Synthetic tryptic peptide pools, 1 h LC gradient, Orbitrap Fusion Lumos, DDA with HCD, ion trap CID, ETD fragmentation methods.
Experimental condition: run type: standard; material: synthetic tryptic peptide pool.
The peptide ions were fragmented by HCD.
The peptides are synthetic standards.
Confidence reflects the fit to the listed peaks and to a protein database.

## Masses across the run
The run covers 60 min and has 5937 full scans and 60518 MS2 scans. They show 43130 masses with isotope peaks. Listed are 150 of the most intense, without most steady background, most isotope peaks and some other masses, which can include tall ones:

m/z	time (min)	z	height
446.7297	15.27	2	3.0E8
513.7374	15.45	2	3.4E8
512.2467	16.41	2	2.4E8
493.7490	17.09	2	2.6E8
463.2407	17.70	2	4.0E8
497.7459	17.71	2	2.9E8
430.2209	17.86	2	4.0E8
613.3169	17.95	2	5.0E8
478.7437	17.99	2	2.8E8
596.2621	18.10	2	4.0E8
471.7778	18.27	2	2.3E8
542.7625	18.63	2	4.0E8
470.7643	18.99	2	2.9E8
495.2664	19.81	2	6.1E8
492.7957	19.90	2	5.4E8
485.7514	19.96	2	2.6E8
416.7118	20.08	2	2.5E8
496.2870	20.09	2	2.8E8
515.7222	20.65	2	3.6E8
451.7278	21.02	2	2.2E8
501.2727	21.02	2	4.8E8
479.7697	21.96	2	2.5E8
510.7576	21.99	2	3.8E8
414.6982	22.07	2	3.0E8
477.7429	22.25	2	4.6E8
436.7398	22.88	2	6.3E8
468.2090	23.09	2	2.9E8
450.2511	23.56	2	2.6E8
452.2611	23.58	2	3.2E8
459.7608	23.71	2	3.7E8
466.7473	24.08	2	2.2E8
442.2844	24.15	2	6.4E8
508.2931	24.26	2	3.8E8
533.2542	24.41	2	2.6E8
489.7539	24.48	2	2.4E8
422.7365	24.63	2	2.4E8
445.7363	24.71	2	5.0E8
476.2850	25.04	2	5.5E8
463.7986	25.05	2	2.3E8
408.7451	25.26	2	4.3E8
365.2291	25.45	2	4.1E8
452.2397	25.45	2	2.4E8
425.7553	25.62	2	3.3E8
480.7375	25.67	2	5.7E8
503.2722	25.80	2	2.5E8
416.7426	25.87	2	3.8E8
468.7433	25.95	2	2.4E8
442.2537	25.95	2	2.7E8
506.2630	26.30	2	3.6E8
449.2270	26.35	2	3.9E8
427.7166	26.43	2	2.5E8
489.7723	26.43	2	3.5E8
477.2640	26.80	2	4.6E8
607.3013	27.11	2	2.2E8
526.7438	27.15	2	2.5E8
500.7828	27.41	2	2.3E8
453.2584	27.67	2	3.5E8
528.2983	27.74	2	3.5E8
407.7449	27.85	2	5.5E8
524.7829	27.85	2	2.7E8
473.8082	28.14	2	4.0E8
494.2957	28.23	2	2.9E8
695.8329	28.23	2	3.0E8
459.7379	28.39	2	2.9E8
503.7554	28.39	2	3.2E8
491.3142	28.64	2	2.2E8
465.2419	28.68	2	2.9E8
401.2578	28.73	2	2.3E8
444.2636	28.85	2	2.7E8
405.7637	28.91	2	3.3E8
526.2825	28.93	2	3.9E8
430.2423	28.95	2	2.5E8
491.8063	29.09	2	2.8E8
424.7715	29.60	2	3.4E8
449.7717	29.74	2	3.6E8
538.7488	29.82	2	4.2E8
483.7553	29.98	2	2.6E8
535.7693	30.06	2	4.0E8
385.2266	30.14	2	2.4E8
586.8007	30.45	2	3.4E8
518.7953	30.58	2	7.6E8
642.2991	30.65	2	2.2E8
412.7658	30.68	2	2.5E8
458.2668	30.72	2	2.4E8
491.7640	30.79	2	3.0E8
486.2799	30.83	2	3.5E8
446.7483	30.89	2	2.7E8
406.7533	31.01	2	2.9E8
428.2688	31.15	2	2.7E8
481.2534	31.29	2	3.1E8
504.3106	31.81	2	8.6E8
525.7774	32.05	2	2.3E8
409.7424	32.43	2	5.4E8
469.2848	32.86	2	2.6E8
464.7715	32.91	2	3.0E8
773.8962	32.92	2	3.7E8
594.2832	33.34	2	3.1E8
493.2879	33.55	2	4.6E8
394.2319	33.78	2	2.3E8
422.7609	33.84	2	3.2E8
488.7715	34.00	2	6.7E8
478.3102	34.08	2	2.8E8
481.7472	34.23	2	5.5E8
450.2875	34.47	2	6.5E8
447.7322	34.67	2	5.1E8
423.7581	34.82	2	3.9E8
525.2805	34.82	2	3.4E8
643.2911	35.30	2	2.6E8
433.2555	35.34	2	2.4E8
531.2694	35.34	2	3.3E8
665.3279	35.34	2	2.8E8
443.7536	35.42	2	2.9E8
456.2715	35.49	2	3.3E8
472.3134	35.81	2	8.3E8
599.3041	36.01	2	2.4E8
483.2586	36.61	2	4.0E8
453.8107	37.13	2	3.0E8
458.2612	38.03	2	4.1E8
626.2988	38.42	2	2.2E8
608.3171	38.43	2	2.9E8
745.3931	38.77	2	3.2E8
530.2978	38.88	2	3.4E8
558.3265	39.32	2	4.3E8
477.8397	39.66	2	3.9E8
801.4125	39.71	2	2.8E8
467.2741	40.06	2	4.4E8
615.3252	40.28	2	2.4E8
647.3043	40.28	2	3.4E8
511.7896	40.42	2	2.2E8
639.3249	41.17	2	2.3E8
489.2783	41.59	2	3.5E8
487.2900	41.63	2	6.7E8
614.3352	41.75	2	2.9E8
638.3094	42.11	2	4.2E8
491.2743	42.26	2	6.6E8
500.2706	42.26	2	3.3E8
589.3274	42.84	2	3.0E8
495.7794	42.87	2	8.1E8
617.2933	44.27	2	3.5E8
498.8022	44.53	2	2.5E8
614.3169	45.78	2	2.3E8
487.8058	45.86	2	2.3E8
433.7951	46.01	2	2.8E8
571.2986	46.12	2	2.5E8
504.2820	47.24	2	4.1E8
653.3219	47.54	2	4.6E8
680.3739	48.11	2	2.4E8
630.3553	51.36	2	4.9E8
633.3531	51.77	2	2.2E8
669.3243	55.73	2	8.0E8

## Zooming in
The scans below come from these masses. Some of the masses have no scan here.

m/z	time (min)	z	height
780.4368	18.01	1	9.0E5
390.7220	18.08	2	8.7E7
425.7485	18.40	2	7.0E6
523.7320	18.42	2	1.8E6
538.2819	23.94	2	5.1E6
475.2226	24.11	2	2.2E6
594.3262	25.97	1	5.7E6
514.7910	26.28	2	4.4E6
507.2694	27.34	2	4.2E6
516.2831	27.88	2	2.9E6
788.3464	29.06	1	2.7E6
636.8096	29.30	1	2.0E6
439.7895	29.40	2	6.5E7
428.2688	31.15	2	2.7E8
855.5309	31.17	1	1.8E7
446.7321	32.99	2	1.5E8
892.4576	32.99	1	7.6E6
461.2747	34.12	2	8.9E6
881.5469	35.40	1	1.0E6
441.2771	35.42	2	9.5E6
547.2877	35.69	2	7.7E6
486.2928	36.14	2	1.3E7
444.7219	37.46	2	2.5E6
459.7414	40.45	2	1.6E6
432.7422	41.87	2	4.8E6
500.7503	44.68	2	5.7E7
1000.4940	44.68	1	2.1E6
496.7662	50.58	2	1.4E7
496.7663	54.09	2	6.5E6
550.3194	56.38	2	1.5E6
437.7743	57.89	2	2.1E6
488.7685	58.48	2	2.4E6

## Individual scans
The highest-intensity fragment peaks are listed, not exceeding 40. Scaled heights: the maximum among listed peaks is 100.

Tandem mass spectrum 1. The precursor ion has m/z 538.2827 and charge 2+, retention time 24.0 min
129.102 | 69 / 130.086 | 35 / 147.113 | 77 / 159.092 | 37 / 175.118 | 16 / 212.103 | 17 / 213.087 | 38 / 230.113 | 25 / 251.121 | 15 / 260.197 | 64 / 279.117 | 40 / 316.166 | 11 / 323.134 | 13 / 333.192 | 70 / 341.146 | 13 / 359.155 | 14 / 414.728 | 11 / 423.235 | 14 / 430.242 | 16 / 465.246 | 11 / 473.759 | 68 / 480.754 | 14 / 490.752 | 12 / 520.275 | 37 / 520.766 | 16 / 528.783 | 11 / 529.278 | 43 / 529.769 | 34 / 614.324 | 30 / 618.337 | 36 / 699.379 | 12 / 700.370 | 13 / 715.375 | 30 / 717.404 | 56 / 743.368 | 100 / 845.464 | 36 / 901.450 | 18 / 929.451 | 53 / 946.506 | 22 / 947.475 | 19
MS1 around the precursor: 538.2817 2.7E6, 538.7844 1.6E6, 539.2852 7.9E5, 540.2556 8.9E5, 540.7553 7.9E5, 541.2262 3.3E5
Ranked matches:
  [Acetyl]-STQVREWK (good, 90%)
Annotation: y1+ 147.113, y2+ 333.192, y4+ 618.337, y5+ 717.404, y6+ 845.464, y6++ 423.235, y7+ 946.506, y7++ 473.759, b3+ 359.155, b5+ 614.324, b6+ 743.368, b7+ 929.451, y1-H2O+ 129.102, y1-NH3+ 130.086, y2-NH3+ 316.166, y5-NH3+ 700.370, y7-NH3++ 465.246, b2-H2O+ 213.087, b3-H2O+ 341.146, a6+ 715.375, a7+ 901.450, precursor-H2O++ 529.278, precursor-NH3++ 529.769, internal-TQ-H2O 212.103, internal-TQ 230.113, W immonium 159.092

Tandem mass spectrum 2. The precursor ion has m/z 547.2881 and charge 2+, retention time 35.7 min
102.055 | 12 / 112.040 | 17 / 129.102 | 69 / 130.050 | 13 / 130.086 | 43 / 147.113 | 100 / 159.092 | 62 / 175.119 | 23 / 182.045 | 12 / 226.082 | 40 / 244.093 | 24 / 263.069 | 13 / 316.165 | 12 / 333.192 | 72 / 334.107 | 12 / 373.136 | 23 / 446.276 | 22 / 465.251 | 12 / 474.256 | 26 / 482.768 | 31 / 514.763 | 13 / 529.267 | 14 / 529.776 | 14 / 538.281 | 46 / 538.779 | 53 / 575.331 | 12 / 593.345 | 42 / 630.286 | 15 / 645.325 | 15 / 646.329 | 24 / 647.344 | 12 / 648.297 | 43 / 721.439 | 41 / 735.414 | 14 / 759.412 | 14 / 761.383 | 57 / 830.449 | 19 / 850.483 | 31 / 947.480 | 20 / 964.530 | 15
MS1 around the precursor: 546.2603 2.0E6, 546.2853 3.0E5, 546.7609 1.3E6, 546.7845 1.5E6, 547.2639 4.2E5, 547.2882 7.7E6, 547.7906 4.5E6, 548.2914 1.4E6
Ranked matches:
  [Acetyl]-SNEKFLWK (good, 90%)
Annotation: y1+ 147.113, y2+ 333.192, y3+ 446.276, y4+ 593.345, y5+ 721.439, y6+ 850.483, y7+ 964.530, y7++ 482.768, b1+ 130.050, b2+ 244.093, b3+ 373.136, b5+ 648.297, b6+ 761.383, y1-H2O+ 129.102, y1-NH3+ 130.086, y2-NH3+ 316.165, y4-H2O+ 575.331, y7-NH3++ 474.256, b2-H2O+ 226.082, b5-H2O+ 630.286, a1+ 102.055, precursor-H2O++ 538.281, precursor-NH3++ 538.779, W immonium 159.092

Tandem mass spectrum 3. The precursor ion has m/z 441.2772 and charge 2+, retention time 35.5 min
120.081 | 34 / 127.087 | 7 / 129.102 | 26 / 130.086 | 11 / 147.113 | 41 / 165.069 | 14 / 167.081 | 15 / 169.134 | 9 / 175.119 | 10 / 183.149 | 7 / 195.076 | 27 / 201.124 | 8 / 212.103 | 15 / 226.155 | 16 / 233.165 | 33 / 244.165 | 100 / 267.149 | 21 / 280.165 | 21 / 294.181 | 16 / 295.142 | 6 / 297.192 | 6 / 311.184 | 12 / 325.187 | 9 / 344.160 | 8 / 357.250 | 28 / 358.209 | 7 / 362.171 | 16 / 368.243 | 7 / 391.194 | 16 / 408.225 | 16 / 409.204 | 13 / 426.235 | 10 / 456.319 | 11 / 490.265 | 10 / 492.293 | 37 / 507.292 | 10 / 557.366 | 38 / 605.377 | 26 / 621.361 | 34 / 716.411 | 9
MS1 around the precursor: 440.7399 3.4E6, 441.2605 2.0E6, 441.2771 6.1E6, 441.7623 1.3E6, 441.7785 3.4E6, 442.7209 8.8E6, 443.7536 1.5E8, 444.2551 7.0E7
Ranked matches:
  [Delta:H(2)C(2)]-QGLTVLPK (good, 85%)
Annotation: y1+ 147.113, y2+ 244.165, y3+ 357.250, y4+ 456.319, y5+ 557.366, b2+ 212.103, b3+ 325.187, b4+ 426.235, y1-H2O+ 129.102, y1-NH3+ 130.086, y2-H2O+ 226.155, b2-NH3+ 195.076, b4-H2O+ 408.225, b4-NH3+ 409.204, b5-H2O+ 507.292, b6-NH3+ 621.361, a1+ 127.087, a3+ 297.192, internal-TV 201.124

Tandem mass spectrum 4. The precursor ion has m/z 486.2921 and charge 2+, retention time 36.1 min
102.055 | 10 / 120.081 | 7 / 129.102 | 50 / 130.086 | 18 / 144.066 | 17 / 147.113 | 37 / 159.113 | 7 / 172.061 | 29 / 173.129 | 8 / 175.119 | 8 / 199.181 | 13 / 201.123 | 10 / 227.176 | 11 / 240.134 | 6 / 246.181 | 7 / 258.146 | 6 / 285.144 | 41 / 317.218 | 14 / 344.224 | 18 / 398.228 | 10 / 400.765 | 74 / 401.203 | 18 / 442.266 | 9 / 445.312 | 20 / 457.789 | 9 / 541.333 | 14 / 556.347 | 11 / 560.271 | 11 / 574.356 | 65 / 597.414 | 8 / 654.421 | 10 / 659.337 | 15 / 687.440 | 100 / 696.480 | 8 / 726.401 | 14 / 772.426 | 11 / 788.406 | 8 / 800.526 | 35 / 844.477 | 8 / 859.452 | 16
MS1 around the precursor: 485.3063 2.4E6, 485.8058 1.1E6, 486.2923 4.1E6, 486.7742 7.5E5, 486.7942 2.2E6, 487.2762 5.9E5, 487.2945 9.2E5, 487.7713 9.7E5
Ranked matches:
  [Acetyl]-EILEKAVK (good, 90%)
Annotation: y1+ 147.113, y2+ 246.181, y3+ 317.218, y4+ 445.312, y5+ 574.356, y6+ 687.440, y6++ 344.224, y7+ 800.526, y7++ 400.765, b1+ 172.061, b2+ 285.144, b3+ 398.228, b6+ 726.401, y1-H2O+ 129.102, y1-NH3+ 130.086, y5-H2O+ 556.347, a1+ 144.066, internal-IL-CO 199.181, internal-IL 227.176, internal-EK-H2O 240.134, internal-EK 258.146, internal-LEKA 442.266, E immonium 102.055

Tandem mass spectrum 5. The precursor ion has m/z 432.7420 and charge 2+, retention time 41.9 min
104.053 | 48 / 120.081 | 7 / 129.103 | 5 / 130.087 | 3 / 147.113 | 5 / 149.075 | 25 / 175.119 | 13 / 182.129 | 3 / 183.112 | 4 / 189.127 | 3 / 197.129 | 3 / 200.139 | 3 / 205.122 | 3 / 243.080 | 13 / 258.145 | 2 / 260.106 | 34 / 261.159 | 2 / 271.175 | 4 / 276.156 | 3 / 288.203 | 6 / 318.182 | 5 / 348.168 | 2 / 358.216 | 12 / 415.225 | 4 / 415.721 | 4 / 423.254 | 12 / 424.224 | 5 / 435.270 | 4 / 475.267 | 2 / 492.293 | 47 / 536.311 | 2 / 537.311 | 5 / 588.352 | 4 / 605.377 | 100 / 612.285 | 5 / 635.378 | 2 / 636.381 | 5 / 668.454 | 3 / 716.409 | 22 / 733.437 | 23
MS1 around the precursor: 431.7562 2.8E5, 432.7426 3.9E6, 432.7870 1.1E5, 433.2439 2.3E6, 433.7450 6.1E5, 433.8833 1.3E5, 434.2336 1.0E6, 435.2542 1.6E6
Ranked matches:
  MQLGFLR (firm, 99%)
Annotation: y1+ 175.119, y2+ 288.203, y3+ 435.270, y4+ 492.293, y5+ 605.377, y6+ 733.437, b2+ 260.106, y2-NH3+ 271.175, y4-NH3+ 475.267, y5-NH3+ 588.352, y6-NH3+ 716.409, b2-NH3+ 243.080, internal-FL 261.159, internal-LGF 318.182, M immonium 104.053, F immonium 120.081

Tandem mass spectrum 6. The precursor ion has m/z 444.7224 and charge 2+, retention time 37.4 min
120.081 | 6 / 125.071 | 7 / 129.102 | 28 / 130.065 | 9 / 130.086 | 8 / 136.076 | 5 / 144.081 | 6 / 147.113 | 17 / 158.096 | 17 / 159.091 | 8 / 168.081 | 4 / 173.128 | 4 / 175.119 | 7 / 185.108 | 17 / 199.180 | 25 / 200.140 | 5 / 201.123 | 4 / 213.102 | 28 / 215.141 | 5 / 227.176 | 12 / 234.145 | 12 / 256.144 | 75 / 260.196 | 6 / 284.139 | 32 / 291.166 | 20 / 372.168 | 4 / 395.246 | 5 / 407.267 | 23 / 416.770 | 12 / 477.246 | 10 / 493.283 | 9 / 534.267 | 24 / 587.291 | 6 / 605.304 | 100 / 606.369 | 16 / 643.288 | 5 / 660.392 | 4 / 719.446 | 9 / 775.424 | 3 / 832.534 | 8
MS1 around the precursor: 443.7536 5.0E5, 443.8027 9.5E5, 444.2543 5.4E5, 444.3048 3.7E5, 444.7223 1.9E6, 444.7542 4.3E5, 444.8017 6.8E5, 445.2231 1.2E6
Ranked matches:
  [Delta:H(2)C(2)]-AWAGWGSK (fair, 75%)
Annotation: y1+ 147.113, y2+ 234.145, y3+ 291.166, y4+ 477.246, y5+ 534.267, y6+ 605.304, b2+ 284.139, y1-H2O+ 129.102, y1-NH3+ 130.086, y6-H2O+ 587.291, a2+ 256.144, internal-AGWG 372.168, W immonium 159.091

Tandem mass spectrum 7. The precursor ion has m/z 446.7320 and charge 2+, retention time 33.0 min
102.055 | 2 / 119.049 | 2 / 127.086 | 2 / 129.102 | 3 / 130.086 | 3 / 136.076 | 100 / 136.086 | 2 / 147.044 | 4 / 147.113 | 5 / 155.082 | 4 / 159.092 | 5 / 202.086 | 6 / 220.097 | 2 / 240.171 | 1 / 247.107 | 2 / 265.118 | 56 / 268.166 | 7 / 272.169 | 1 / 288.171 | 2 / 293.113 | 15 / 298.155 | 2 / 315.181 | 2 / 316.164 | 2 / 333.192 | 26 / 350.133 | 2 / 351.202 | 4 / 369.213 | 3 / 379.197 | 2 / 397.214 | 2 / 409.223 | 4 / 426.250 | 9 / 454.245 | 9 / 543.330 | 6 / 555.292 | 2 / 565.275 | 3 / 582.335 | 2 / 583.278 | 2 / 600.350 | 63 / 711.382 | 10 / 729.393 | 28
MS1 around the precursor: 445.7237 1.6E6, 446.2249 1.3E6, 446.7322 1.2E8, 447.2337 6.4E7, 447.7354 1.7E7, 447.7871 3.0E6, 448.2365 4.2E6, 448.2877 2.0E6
Ranked matches:
  YEGPLWK (firm, 98%)
Annotation: y1+ 147.113, y2+ 333.192, y4+ 543.330, y4++ 272.169, y5+ 600.350, y6+ 729.393, b2+ 293.113, b3+ 350.133, y1-H2O+ 129.102, y1-NH3+ 130.086, y2-H2O+ 315.181, y2-NH3+ 316.164, y6-H2O+ 711.382, a2+ 265.118, internal-GP-CO 127.086, internal-GP 155.082, internal-GPL 268.166, internal-GPLW 454.245, E immonium 102.055, Y immonium 136.076, W immonium 159.092

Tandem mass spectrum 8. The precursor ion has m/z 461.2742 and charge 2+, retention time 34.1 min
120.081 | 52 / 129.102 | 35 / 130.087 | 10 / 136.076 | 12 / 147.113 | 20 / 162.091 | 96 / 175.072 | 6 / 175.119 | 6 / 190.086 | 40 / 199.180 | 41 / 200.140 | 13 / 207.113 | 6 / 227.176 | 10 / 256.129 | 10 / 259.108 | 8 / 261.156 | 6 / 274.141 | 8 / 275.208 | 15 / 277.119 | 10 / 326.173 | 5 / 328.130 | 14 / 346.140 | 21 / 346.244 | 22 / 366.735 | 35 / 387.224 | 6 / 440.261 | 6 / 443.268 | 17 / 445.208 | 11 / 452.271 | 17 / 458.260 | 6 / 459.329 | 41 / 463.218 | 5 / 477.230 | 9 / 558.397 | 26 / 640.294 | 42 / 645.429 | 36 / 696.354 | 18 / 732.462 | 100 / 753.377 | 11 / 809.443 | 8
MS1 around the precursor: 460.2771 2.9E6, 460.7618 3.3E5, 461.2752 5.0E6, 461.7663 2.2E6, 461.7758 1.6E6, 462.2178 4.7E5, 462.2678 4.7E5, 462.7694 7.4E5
Ranked matches:
  [Acetyl]-FSSVIAKK (good, 90%)
Annotation: y1+ 147.113, y2+ 275.208, y3+ 346.244, y4+ 459.329, y5+ 558.397, y6+ 645.429, y7+ 732.462, y7++ 366.735, b1+ 190.086, b2+ 277.119, b4+ 463.218, y1-H2O+ 129.102, y1-NH3+ 130.087, b2-H2O+ 259.108, b3-H2O+ 346.140, b4-H2O+ 445.208, a1+ 162.091, precursor-H2O++ 452.271, internal-SS 175.072, internal-AK 200.140, internal-SSV-H2O 256.129, internal-SSV 274.141, internal-SSVI 387.224, F immonium 120.081

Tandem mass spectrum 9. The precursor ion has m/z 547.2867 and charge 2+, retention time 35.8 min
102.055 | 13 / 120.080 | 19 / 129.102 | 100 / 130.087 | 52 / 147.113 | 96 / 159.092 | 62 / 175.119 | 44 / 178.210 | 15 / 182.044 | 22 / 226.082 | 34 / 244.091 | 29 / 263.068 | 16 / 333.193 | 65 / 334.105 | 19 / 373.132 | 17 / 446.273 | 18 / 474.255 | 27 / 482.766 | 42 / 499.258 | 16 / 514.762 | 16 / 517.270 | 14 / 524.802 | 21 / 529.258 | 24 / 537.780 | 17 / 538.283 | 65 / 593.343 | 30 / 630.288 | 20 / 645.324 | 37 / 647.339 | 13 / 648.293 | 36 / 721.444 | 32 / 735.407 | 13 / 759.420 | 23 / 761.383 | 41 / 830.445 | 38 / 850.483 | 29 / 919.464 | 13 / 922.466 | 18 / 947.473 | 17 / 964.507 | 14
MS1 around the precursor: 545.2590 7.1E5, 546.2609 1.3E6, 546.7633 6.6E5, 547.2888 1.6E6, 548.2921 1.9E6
The same precursor as scan 2 and at about the same time. Shared peaks include that scan's b6+, y1+, y2+, y3+, y4+, y5+, y6+ and y7++.
Ranked matches:
  [Acetyl]-SNEKFLWK (good, 90%)
Annotation: y1+ 147.113, y2+ 333.193, y3+ 446.273, y4+ 593.343, y5+ 721.444, y6+ 850.483, y7+ 964.507, y7++ 482.766, b2+ 244.091, b3+ 373.132, b5+ 648.293, b6+ 761.383, b7+ 947.473, y1-H2O+ 129.102, y1-NH3+ 130.087, y7-NH3++ 474.255, b2-H2O+ 226.082, b5-H2O+ 630.288, a1+ 102.055, a7+ 919.464, precursor-H2O++ 538.283, F immonium 120.080, W immonium 159.092

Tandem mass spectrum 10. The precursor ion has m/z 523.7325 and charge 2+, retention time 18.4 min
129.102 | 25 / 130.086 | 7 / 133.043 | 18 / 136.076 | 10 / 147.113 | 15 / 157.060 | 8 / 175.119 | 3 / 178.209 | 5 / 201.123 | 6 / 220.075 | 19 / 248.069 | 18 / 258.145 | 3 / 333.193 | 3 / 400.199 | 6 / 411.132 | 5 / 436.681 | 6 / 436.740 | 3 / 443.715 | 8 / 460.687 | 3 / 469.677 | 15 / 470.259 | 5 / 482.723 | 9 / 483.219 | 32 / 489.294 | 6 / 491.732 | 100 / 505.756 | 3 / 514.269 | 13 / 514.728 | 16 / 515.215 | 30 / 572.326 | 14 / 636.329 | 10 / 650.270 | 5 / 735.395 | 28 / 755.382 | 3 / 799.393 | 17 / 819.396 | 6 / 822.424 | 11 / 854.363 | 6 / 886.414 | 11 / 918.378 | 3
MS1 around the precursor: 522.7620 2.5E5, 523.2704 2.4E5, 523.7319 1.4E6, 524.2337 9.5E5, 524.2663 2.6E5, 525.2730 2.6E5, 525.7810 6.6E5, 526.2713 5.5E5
Ranked matches:
  C[Carbamidomethyl]SYM[Oxidation]RWK (firm, 99%)
Annotation: y1+ 147.113, y2+ 333.193, y3+ 489.294, y4+ 636.329, y5+ 799.393, y5++ 400.199, y6+ 886.414, y6++ 443.715, b2+ 248.069, b3+ 411.132, y1-H2O+ 129.102, y1-NH3+ 130.086, y4-CH4SO+ 572.326, y5-CH4SO+ 735.395, y6-CH4SO+ 822.424, b5-CH4SO+ 650.270, a1+ 133.043, a2+ 220.075, precursor-CH4SO++ 491.732, precursor-H2O++ 514.728, precursor-NH3++ 515.215, Y immonium 136.076

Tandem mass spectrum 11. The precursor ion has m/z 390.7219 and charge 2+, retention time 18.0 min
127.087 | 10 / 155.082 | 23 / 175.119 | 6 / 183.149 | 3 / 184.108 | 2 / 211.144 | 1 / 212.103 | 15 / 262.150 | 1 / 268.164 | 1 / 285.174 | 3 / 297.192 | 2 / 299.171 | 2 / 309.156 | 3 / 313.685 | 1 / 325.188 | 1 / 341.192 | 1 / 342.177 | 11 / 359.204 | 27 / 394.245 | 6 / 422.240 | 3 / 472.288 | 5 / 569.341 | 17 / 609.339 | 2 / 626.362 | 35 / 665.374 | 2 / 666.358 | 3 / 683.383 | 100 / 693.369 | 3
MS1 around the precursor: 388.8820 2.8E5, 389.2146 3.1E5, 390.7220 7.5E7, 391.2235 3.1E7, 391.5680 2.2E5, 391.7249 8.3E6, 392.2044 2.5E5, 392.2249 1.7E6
Ranked matches:
  PGGPLPSR (good, 90%)
Annotation: y1+ 175.119, y2+ 262.150, y3+ 359.204, y4+ 472.288, y5+ 569.341, y5++ 285.174, y6+ 626.362, y6++ 313.685, y7+ 683.383, b2+ 155.082, b3+ 212.103, b4+ 309.156, b5+ 422.240, y3-H2O+ 341.192, y3-NH3+ 342.177, y6-NH3+ 609.339, y7-H2O+ 665.374, y7-NH3+ 666.358, a2+ 127.087, a3+ 184.108, a5+ 394.245, internal-PL-CO 183.149, internal-PL 211.144, internal-GPL 268.164, internal-GGPL 325.188

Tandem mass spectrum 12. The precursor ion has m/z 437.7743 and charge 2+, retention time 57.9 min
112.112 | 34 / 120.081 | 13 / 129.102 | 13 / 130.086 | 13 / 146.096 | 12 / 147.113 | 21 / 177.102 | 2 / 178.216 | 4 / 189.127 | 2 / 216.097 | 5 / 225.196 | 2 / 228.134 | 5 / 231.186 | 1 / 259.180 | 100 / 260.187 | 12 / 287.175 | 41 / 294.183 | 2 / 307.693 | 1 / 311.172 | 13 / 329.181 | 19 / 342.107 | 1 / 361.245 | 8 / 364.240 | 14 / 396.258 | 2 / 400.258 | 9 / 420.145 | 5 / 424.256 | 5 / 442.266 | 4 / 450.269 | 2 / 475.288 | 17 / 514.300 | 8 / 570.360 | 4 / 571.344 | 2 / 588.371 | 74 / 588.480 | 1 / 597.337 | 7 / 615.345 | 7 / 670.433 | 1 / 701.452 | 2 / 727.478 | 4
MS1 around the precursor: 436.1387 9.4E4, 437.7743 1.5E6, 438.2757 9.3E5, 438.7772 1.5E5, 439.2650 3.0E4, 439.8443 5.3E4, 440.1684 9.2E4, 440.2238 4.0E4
Ranked matches:
  [Delta:H(2)C(2)]-FLINTIK (fair, 70%)
  [Delta:H(2)C(2)]-FLINTLK (speculative, 5%)
Annotation, assuming the first: y1+ 147.113, y3+ 361.245, y4+ 475.288, y5+ 588.371, y6+ 701.452, b2+ 287.175, b3+ 400.258, b4+ 514.300, b5+ 615.345, y1-H2O+ 129.102, y1-NH3+ 130.086, y5-H2O+ 570.360, y5-NH3+ 571.344, b5-H2O+ 597.337, a1+ 146.096, a2+ 259.180, internal-NT 216.097, internal-IN 228.134, internal-INT-H2O 311.172, internal-INT 329.181, internal-LINT 442.266, F immonium 120.081

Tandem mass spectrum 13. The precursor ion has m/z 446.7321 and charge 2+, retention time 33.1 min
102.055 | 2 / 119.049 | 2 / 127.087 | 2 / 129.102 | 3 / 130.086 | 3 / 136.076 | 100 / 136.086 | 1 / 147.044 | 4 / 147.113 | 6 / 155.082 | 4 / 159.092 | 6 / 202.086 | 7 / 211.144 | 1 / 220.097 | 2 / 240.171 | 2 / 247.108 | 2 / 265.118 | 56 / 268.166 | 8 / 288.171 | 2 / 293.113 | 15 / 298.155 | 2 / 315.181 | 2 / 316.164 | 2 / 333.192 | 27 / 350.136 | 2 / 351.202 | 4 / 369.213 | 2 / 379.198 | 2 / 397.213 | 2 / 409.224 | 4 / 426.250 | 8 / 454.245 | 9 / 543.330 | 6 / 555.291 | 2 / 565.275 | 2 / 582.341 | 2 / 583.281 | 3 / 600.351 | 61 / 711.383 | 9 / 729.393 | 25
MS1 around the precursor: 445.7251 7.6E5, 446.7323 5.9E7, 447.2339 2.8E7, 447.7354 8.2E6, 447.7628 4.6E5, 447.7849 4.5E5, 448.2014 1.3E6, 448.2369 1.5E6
Same precursor as scan 7 and at about the same time. The peaks in common include that scan's b2+, b3+, y1+, y2+, y4+, y5+ and y6+.
Ranked matches:
  YEGPLWK (firm, 99%)
Annotation: y1+ 147.113, y2+ 333.192, y4+ 543.330, y5+ 600.351, y6+ 729.393, b2+ 293.113, b3+ 350.136, y1-H2O+ 129.102, y1-NH3+ 130.086, y2-H2O+ 315.181, y2-NH3+ 316.164, y6-H2O+ 711.383, a2+ 265.118, internal-GP-CO 127.087, internal-GP 155.082, internal-PL 211.144, internal-GPL 268.166, internal-GPLW 454.245, E immonium 102.055, Y immonium 136.076, W immonium 159.092

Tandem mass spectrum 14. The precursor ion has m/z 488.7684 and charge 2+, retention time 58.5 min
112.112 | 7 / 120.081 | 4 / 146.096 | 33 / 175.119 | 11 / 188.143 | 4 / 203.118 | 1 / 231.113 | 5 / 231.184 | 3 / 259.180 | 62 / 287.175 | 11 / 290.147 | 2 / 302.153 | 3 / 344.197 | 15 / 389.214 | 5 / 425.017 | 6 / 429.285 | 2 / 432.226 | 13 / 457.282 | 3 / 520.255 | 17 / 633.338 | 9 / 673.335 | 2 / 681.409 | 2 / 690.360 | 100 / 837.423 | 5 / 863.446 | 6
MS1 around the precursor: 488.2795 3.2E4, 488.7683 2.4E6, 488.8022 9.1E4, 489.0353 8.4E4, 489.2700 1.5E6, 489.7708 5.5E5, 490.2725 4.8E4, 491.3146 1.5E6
Ranked matches:
  [Delta:H(2)C(2)]-IFGLMVDR (fair, 70%)
Annotation: y1+ 175.119, y2+ 290.147, y3+ 389.214, y4+ 520.255, y5+ 633.338, y6+ 690.360, y7+ 837.423, b2+ 287.175, b3+ 344.197, b4+ 457.282, y6-NH3+ 673.335, a1+ 112.112, a2+ 259.180, a4+ 429.285, internal-GLM 302.153, F immonium 120.081

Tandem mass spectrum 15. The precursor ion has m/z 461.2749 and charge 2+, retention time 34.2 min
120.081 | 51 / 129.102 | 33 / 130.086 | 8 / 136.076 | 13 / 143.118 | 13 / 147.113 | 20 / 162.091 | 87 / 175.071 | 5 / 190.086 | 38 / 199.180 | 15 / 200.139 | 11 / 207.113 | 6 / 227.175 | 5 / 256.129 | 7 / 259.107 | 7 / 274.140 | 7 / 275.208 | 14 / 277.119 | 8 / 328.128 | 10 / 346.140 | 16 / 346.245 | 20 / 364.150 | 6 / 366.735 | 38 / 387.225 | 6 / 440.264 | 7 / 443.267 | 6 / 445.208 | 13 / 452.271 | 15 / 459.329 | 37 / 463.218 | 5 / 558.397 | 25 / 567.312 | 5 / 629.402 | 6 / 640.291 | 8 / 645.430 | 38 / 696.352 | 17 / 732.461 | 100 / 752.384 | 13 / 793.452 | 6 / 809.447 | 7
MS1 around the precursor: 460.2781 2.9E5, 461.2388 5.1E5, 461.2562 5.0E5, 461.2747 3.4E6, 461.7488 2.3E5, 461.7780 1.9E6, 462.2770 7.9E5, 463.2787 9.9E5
Same precursor as scan 8 and at about the same time. Shared peaks include scan 8's y1+, y2+, y3+, y4+, y5+, y6+, y7+ and y7++.
Ranked matches:
  [Acetyl]-FSSVIAKK (good, 90%)
Annotation: y1+ 147.113, y2+ 275.208, y3+ 346.245, y4+ 459.329, y5+ 558.397, y6+ 645.430, y7+ 732.461, y7++ 366.735, b1+ 190.086, b2+ 277.119, b3+ 364.150, b4+ 463.218, y1-H2O+ 129.102, y1-NH3+ 130.086, b2-H2O+ 259.107, b3-H2O+ 346.140, b4-H2O+ 445.208, a1+ 162.091, precursor-H2O++ 452.271, internal-SS 175.071, internal-AK 200.139, internal-SSV-H2O 256.129, internal-SSV 274.140, internal-SSVI 387.225, F immonium 120.081

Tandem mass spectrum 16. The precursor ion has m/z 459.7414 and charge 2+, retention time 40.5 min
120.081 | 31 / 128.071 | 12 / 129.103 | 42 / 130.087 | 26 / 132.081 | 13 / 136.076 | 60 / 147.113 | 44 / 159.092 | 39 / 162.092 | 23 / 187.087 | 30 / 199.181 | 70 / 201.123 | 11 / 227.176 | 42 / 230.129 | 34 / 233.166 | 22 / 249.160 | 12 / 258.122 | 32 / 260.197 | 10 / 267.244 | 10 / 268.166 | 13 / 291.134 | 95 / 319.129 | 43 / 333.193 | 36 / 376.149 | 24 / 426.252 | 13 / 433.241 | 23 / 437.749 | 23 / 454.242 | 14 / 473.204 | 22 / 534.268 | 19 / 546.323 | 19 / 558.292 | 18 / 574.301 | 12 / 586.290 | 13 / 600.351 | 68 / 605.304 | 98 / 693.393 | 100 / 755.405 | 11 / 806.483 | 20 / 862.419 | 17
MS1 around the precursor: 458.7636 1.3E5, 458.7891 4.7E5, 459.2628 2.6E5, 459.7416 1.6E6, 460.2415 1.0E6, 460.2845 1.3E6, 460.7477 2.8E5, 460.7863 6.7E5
Compared with scan 13, this peptide measures about 26.02 Da heavier. Shared peaks include that scan's y1+, y2+ and y5+. Moved by the same mass: that scan's b2+ to 319.129, b3+ to 376.149.
Ranked matches:
  [Delta:H(2)C(2)]-YEGPLWK (fair, 65%)
Annotation: y1+ 147.113, y2+ 333.193, y5+ 600.351, b2+ 319.129, b3+ 376.149, b4+ 473.204, b5+ 586.290, y1-H2O+ 129.103, y1-NH3+ 130.087, a1+ 162.092, a2+ 291.134, a5+ 558.292, internal-GPL 268.166, Y immonium 136.076, W immonium 159.092

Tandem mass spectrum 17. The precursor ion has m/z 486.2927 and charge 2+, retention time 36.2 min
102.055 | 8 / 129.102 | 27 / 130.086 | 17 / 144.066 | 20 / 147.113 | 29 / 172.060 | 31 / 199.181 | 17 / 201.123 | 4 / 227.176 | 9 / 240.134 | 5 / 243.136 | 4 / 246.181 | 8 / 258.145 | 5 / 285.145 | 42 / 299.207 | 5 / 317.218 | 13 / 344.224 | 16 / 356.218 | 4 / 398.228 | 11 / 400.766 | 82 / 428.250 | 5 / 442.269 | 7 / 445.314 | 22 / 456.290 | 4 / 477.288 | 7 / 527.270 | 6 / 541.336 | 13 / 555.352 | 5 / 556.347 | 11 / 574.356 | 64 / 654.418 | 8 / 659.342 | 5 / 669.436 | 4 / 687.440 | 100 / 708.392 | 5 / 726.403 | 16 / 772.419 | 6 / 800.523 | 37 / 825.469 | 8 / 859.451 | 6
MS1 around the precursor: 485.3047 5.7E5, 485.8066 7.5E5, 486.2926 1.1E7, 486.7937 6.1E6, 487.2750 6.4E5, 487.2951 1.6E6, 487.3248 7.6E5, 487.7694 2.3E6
Same precursor as scan 4 and at about the same time. Recurring here: scan 4's y2+, y3+, y4+, y5+, y6+, y6++, y7+ and y7++.
Ranked matches:
  [Acetyl]-EILEKAVK (good, 90%)
Annotation: y1+ 147.113, y2+ 246.181, y3+ 317.218, y4+ 445.314, y5+ 574.356, y6+ 687.440, y6++ 344.224, y7+ 800.523, y7++ 400.766, b1+ 172.060, b2+ 285.145, b3+ 398.228, b4+ 527.270, b6+ 726.403, b7+ 825.469, y1-H2O+ 129.102, y1-NH3+ 130.086, y3-H2O+ 299.207, y5-H2O+ 556.347, y6-H2O+ 669.436, b6-H2O+ 708.392, a1+ 144.066, precursor-H2O++ 477.288, internal-IL-CO 199.181, internal-IL 227.176, internal-EK-H2O 240.134, internal-LE 243.136, internal-EK 258.145, internal-ILE 356.218, internal-EKAV 428.250, internal-LEKA 442.269, E immonium 102.055

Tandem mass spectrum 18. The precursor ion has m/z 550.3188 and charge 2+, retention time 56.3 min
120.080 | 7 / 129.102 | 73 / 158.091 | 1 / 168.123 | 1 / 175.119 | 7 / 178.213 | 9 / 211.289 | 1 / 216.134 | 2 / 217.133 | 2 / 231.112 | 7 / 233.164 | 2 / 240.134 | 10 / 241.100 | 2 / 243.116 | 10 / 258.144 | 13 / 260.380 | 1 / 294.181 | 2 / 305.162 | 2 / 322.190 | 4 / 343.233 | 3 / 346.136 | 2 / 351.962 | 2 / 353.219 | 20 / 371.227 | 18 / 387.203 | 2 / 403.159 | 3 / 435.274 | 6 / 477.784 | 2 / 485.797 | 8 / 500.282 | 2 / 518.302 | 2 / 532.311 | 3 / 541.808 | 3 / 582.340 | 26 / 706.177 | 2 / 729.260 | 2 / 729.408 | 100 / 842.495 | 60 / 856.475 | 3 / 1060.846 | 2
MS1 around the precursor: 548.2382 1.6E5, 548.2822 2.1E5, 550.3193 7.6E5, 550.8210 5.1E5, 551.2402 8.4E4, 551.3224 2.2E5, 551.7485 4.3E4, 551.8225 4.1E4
Ranked matches:
  [Acetyl]-SKIFFLFR (good, 85%)
Annotation: y1+ 175.119, y2+ 322.190, y3+ 435.274, y4+ 582.340, y5+ 729.408, y6+ 842.495, y7++ 485.797, b2+ 258.144, b3+ 371.227, b4+ 518.302, y1-NH3+ 158.091, y2-NH3+ 305.162, b2-H2O+ 240.134, b3-H2O+ 353.219, b4-H2O+ 500.282, a3+ 343.233, precursor-NH3++ 541.808, F immonium 120.080

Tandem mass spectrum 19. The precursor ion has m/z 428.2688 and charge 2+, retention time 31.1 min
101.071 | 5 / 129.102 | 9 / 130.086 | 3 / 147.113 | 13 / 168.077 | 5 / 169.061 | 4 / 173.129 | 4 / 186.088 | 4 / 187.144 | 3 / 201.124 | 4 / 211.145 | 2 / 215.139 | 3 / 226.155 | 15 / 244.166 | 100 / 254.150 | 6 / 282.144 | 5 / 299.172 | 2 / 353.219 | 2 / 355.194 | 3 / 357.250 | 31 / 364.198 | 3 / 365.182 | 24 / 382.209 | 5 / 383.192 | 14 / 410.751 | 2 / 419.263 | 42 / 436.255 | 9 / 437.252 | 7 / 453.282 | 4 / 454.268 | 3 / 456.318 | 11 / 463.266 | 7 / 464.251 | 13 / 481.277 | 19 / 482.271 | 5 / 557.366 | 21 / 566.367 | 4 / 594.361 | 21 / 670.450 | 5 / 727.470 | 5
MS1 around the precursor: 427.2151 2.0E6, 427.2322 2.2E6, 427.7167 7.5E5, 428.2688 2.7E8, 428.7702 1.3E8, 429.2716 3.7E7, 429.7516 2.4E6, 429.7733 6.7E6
Compared with scan 3, this peptide measures about 26.02 Da lighter. Recurring here: scan 3's y1+, y2+, y3+, y4+ and y5+. Moved by the same mass: that scan's b2+ to 186.088, b3+ to 299.172.
Ranked matches:
  QGLTVLPK (firm, 99%)
Annotation: y1+ 147.113, y2+ 244.166, y3+ 357.250, y4+ 456.318, y5+ 557.366, y6+ 670.450, y7+ 727.470, b2+ 186.088, b3+ 299.172, y1-H2O+ 129.102, y1-NH3+ 130.086, y2-H2O+ 226.155, b2-H2O+ 168.077, b2-NH3+ 169.061, b3-NH3+ 282.144, b4-H2O+ 382.209, b4-NH3+ 383.192, b5-H2O+ 481.277, b6-H2O+ 594.361, a1+ 101.071, precursor-H2O++ 419.263, internal-TV-CO 173.129, internal-LT-CO 187.144, internal-TV 201.124, internal-LP 211.145, internal-LT 215.139

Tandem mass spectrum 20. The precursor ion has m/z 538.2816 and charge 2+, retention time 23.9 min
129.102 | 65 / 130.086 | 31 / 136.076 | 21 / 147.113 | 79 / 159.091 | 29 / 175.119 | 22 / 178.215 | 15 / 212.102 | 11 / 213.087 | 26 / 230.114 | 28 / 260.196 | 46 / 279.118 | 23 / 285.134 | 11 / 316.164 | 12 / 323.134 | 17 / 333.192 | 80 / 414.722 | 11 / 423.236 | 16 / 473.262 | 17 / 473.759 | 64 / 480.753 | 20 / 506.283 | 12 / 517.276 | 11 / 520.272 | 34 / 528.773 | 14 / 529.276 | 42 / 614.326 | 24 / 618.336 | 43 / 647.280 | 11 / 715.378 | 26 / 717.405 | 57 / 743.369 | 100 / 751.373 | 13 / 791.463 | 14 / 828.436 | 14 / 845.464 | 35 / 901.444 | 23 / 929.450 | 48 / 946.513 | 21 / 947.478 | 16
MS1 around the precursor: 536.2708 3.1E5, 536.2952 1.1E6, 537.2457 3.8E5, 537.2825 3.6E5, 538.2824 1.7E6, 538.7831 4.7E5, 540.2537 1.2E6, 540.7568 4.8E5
Same precursor as scan 1 and at about the same time. The peaks in common include that scan's y1+, y2+, y4+, y5+, y6+, y6++, y7+ and y7++.
Ranked matches:
  [Acetyl]-STQVREWK (good, 90%)
Annotation: y1+ 147.113, y2+ 333.192, y4+ 618.336, y5+ 717.405, y6+ 845.464, y6++ 423.236, y7+ 946.513, y7++ 473.759, b5+ 614.326, b6+ 743.369, b7+ 929.450, y1-H2O+ 129.102, y1-NH3+ 130.086, y2-NH3+ 316.164, y6-NH3+ 828.436, y6-NH3++ 414.722, b2-H2O+ 213.087, a6+ 715.378, precursor-H2O++ 529.276, internal-TQ-H2O 212.102, internal-TQ 230.114, W immonium 159.091

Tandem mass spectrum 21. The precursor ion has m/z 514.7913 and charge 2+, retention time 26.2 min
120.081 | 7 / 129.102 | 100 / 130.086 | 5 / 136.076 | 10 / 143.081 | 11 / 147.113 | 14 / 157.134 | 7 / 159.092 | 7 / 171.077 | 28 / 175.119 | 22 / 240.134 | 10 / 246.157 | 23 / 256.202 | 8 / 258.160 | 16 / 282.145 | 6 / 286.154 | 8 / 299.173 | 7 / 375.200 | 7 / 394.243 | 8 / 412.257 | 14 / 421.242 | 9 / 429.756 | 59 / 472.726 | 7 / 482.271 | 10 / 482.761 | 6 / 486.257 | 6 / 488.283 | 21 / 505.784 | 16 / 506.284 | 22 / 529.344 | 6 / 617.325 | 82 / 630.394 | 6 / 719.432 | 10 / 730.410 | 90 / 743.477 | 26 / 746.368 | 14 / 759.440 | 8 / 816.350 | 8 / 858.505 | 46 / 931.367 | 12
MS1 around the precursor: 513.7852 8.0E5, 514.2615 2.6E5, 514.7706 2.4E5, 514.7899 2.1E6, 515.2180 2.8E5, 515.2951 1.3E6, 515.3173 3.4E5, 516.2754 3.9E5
Ranked matches:
  [Acetyl]-QKIELEAR (good, 90%)
Annotation: y1+ 175.119, y2+ 246.157, y3+ 375.200, y4+ 488.283, y5+ 617.325, y6+ 730.410, y7+ 858.505, y7++ 429.756, b1+ 171.077, b2+ 299.173, b3+ 412.257, y7-NH3++ 421.242, b2-NH3+ 282.145, b3-H2O+ 394.243, a1+ 143.081, precursor-H2O++ 505.784

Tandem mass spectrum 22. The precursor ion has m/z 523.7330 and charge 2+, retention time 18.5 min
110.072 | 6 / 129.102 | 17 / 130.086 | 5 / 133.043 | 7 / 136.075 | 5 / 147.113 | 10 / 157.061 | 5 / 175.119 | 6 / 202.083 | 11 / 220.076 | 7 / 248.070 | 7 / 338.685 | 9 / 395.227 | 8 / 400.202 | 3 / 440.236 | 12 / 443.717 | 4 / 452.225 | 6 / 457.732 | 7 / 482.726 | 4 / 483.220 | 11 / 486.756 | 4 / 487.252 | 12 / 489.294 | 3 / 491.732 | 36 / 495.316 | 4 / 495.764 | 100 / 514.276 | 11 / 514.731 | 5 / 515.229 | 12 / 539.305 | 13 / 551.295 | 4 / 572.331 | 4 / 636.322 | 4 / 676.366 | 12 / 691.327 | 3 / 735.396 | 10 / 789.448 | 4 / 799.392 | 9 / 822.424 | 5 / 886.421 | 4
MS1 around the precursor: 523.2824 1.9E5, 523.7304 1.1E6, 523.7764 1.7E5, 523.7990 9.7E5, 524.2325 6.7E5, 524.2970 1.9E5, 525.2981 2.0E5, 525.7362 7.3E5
The same precursor as scan 10 and at about the same time. The peaks in common include that scan's b2+, y1+, y3+, y4+, y5+, y5++, y6+ and y6++.
Ranked matches:
  C[Carbamidomethyl]SYM[Oxidation]RWK (good, 85%)
Annotation: y1+ 147.113, y3+ 489.294, y4+ 636.322, y5+ 799.392, y5++ 400.202, y6+ 886.421, y6++ 443.717, b2+ 248.070, y1-H2O+ 129.102, y1-NH3+ 130.086, y4-CH4SO+ 572.331, y5-CH4SO+ 735.396, y6-CH4SO+ 822.424, a1+ 133.043, a2+ 220.076, precursor-CH4SO++ 491.732, precursor-H2O++ 514.731, Y immonium 136.075

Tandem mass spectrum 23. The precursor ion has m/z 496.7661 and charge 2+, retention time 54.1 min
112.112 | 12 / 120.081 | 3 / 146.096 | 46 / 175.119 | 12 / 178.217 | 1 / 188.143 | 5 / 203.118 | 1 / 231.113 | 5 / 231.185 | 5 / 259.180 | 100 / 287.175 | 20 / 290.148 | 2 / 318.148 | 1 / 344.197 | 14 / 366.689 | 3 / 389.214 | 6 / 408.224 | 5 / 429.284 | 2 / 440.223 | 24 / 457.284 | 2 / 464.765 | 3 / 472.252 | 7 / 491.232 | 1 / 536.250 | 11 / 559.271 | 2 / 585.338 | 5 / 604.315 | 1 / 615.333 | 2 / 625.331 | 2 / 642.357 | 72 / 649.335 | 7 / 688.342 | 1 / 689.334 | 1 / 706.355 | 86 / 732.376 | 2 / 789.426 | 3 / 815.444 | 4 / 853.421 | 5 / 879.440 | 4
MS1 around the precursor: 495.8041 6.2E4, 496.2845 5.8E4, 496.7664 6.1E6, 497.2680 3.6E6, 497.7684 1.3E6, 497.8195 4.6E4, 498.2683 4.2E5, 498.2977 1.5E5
Ranked matches:
  [Delta:H(2)C(2)]-IFGLM[Oxidation]VDR (fair, 65%)
Annotation: y1+ 175.119, y2+ 290.148, y3+ 389.214, y4+ 536.250, y5+ 649.335, y6+ 706.355, y7+ 853.421, b2+ 287.175, b3+ 344.197, b4+ 457.284, b5+ 604.315, y4-CH4SO+ 472.252, y5-CH4SO+ 585.338, y6-CH4SO+ 642.357, y6-H2O+ 688.342, y6-NH3+ 689.334, y7-CH4SO+ 789.426, a1+ 112.112, a2+ 259.180, a4+ 429.284, precursor-CH4SO++ 464.765, internal-GLM[Oxidation] 318.148, F immonium 120.081

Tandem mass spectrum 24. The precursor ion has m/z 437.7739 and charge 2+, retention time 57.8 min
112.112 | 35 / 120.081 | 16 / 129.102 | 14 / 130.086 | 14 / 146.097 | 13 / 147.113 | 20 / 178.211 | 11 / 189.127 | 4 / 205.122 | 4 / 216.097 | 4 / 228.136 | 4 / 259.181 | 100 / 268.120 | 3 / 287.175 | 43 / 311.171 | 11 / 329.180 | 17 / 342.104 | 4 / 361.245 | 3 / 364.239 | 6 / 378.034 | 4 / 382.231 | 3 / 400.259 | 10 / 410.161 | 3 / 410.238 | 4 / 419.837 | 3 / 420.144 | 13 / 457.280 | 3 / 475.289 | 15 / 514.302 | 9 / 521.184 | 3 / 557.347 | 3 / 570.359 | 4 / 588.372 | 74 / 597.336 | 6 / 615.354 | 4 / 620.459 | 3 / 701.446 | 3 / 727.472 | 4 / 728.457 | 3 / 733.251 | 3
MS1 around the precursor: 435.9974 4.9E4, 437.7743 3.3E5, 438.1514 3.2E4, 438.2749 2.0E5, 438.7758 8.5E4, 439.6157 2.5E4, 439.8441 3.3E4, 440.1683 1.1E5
Ranked matches: unassigned

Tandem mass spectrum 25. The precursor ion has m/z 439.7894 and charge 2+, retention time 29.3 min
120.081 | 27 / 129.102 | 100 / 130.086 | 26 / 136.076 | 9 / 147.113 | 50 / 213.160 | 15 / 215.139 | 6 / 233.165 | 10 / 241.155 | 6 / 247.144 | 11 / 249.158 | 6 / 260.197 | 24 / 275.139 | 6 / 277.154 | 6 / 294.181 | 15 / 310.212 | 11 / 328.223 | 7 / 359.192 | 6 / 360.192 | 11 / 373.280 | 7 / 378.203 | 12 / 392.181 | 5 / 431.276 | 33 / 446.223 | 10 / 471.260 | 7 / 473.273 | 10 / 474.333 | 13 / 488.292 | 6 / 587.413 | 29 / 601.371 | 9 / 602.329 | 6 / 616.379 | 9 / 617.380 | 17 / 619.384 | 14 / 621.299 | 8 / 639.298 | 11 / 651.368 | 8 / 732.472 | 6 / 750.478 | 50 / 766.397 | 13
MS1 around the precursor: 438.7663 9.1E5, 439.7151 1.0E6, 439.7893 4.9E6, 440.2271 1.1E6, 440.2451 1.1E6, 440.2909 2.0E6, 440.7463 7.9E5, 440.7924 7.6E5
Ranked matches:
  KYLTILK (firm, 98%)
Annotation: y1+ 147.113, y2+ 260.197, y3+ 373.280, y4+ 474.333, y5+ 587.413, y6+ 750.478, b5+ 619.384, b6+ 732.472, y1-H2O+ 129.102, y1-NH3+ 130.086, b2-NH3+ 275.139, b4-H2O+ 488.292, b5-H2O+ 601.371, precursor-NH3++ 431.276, internal-LT 215.139, internal-YL-CO 249.158, internal-YL 277.154, internal-LTI-H2O 310.212, internal-LTI 328.223, internal-YLT-H2O 360.192, internal-YLT 378.203, Y immonium 136.076

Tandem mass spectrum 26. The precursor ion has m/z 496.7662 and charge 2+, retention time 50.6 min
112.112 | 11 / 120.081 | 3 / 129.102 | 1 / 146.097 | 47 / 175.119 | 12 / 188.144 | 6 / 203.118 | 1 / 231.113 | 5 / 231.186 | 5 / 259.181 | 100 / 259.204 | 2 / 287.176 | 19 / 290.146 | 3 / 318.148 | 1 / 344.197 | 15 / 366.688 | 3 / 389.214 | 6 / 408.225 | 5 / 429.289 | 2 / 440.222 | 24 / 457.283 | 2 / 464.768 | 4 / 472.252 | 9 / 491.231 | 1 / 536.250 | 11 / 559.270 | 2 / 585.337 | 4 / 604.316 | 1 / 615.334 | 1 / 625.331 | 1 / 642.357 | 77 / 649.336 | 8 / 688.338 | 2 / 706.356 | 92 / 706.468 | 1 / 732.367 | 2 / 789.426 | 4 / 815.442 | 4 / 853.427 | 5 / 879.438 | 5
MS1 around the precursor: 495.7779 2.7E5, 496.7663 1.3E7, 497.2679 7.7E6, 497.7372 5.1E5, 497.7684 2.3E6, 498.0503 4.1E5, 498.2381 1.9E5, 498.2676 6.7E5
Ranked matches:
  [Delta:H(2)C(2)]-IFGLM[Oxidation]VDR (fair, 70%)
Annotation: y1+ 175.119, y2+ 290.146, y3+ 389.214, y4+ 536.250, y5+ 649.336, y6+ 706.356, y7+ 853.427, b2+ 287.176, b3+ 344.197, b4+ 457.283, b5+ 604.316, y4-CH4SO+ 472.252, y5-CH4SO+ 585.337, y6-CH4SO+ 642.357, y6-H2O+ 688.338, y7-CH4SO+ 789.426, a1+ 112.112, a2+ 259.181, a4+ 429.289, precursor-CH4SO++ 464.768, internal-GLM[Oxidation] 318.148, F immonium 120.081

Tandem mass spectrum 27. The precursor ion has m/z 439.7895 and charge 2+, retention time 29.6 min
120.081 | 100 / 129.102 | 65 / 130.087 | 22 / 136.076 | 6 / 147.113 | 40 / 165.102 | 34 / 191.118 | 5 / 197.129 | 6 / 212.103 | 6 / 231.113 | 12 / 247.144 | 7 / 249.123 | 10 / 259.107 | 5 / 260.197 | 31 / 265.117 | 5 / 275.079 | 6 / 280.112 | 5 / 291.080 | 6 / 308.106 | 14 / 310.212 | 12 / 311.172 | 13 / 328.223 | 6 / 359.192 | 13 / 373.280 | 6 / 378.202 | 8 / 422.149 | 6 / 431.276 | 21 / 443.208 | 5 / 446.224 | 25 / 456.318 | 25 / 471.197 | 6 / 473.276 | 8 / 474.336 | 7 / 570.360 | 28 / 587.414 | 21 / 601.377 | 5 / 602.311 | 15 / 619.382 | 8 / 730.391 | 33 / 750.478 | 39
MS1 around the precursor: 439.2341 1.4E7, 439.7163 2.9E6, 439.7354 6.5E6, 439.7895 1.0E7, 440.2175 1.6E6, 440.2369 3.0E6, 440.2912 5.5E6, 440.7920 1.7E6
Same precursor as scan 25 and at about the same time. The peaks in common include that scan's b5+, y1+, y2+, y3+, y5+ and y6+.
Ranked matches:
  KYLTILK (firm, 98%)
Annotation: y1+ 147.113, y2+ 260.197, y3+ 373.280, y5+ 587.414, y6+ 750.478, b5+ 619.382, y1-H2O+ 129.102, y1-NH3+ 130.087, y4-H2O+ 456.318, b5-H2O+ 601.377, precursor-NH3++ 431.276, internal-LTI-H2O 310.212, internal-LTI 328.223, internal-YLT 378.202, Y immonium 136.076

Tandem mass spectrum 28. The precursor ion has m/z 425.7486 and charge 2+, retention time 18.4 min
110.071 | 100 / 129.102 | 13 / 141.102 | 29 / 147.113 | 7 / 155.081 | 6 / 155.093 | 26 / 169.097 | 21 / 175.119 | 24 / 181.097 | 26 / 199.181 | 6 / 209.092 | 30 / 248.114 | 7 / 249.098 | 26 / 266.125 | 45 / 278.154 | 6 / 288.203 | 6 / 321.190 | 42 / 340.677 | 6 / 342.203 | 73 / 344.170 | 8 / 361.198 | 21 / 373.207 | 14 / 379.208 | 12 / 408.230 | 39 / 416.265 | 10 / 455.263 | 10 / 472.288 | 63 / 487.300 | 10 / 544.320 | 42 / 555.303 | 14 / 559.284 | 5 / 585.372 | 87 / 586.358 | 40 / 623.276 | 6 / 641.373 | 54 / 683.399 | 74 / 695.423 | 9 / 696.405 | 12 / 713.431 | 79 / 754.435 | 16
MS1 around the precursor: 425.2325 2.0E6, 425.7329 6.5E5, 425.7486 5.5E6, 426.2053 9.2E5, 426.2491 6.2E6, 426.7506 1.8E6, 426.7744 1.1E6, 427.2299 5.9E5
Ranked matches:
  HQLPLSR (firm, 98%)
Annotation: y1+ 175.119, y4+ 472.288, y5+ 585.372, y6+ 713.431, b2+ 266.125, b3+ 379.208, y4-NH3+ 455.263, y6-H2O+ 695.423, y6-NH3+ 696.405, b2-H2O+ 248.114, b2-NH3+ 249.098, b3-H2O+ 361.198, H immonium 110.071

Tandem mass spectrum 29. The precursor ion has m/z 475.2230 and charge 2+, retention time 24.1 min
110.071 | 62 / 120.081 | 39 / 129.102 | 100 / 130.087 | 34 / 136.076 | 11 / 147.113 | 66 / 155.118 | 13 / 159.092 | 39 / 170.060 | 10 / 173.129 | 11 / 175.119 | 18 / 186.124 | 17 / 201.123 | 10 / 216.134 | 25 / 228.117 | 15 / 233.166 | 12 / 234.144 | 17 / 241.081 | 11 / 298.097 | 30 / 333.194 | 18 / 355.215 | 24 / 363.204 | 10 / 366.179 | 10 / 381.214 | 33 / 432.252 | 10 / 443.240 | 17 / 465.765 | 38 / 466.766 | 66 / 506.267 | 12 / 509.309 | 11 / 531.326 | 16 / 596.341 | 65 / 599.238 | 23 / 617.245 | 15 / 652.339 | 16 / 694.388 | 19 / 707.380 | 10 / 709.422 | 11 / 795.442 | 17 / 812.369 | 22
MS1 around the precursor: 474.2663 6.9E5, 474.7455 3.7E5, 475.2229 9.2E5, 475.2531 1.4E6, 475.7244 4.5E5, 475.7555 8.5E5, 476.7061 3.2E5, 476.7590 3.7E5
Ranked matches:
  HC[Carbamidomethyl]FATWK (good, 95%)
Annotation: y1+ 147.113, y2+ 333.194, y5+ 652.339, y6+ 812.369, b2+ 298.097, b5+ 617.245, y1-H2O+ 129.102, y1-NH3+ 130.087, b5-H2O+ 599.238, H immonium 110.071, F immonium 120.081, W immonium 159.092

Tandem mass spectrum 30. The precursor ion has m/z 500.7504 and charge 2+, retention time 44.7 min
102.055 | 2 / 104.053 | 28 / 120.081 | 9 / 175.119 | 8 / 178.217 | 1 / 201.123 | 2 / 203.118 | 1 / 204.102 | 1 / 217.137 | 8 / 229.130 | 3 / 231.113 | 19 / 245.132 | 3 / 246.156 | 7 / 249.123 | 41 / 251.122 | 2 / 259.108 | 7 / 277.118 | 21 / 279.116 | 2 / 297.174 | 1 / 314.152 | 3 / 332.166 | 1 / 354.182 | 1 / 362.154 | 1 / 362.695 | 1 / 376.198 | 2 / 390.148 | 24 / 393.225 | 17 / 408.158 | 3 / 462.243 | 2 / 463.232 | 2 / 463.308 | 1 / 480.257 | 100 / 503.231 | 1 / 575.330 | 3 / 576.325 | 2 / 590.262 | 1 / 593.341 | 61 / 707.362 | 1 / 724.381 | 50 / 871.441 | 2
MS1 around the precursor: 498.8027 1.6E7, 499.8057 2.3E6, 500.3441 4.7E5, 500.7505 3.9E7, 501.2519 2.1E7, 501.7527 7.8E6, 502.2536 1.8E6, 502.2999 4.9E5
Ranked matches:
  EFMLSFAR (firm, 99%)
Annotation: y1+ 175.119, y2+ 246.156, y3+ 393.225, y4+ 480.257, y5+ 593.341, y5++ 297.174, y6+ 724.381, y6++ 362.695, y7+ 871.441, b2+ 277.118, b3+ 408.158, y2-NH3+ 229.130, y3-NH3+ 376.198, y4-H2O+ 462.243, y4-NH3+ 463.232, y5-H2O+ 575.330, y6-NH3+ 707.362, y6-NH3++ 354.182, b2-H2O+ 259.108, b3-H2O+ 390.148, b4-H2O+ 503.231, b5-H2O+ 590.262, a1+ 102.055, a2+ 249.123, internal-LS 201.123, internal-ML-CO 217.137, internal-ML 245.132, internal-FM-CO 251.122, internal-FM 279.116, internal-MLS-H2O 314.152, internal-MLS 332.166, M immonium 104.053, F immonium 120.081

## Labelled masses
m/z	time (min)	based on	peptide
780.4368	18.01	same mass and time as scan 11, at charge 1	PGGPLPSR
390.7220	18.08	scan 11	PGGPLPSR
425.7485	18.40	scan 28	HQLPLSR
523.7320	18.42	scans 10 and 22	C[Carbamidomethyl]SYM[Oxidation]RWK
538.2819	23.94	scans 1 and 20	[Acetyl]-STQVREWK
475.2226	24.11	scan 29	HC[Carbamidomethyl]FATWK
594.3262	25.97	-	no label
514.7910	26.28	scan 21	[Acetyl]-QKIELEAR
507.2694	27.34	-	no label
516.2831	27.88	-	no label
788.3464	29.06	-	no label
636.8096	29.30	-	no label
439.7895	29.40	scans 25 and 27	KYLTILK
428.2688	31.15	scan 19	QGLTVLPK
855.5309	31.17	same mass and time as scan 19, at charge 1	QGLTVLPK
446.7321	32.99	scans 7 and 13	YEGPLWK
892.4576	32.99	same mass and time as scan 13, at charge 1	YEGPLWK
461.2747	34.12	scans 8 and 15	[Acetyl]-FSSVIAKK
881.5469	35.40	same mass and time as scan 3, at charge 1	[Delta:H(2)C(2)]-QGLTVLPK
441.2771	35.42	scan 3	[Delta:H(2)C(2)]-QGLTVLPK
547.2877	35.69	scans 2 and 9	[Acetyl]-SNEKFLWK
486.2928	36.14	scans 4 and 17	[Acetyl]-EILEKAVK
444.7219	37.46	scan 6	[Delta:H(2)C(2)]-AWAGWGSK (uncertain)
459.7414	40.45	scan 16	[Delta:H(2)C(2)]-YEGPLWK (uncertain)
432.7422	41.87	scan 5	MQLGFLR
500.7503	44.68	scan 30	EFMLSFAR
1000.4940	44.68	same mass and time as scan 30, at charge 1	EFMLSFAR
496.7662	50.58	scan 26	[Delta:H(2)C(2)]-IFGLM[Oxidation]VDR (uncertain)
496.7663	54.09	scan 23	[Delta:H(2)C(2)]-IFGLM[Oxidation]VDR (uncertain)
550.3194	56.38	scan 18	[Acetyl]-SKIFFLFR
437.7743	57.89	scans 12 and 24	[Delta:H(2)C(2)]-FLINTIK (uncertain)
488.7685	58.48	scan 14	[Delta:H(2)C(2)]-IFGLMVDR (uncertain)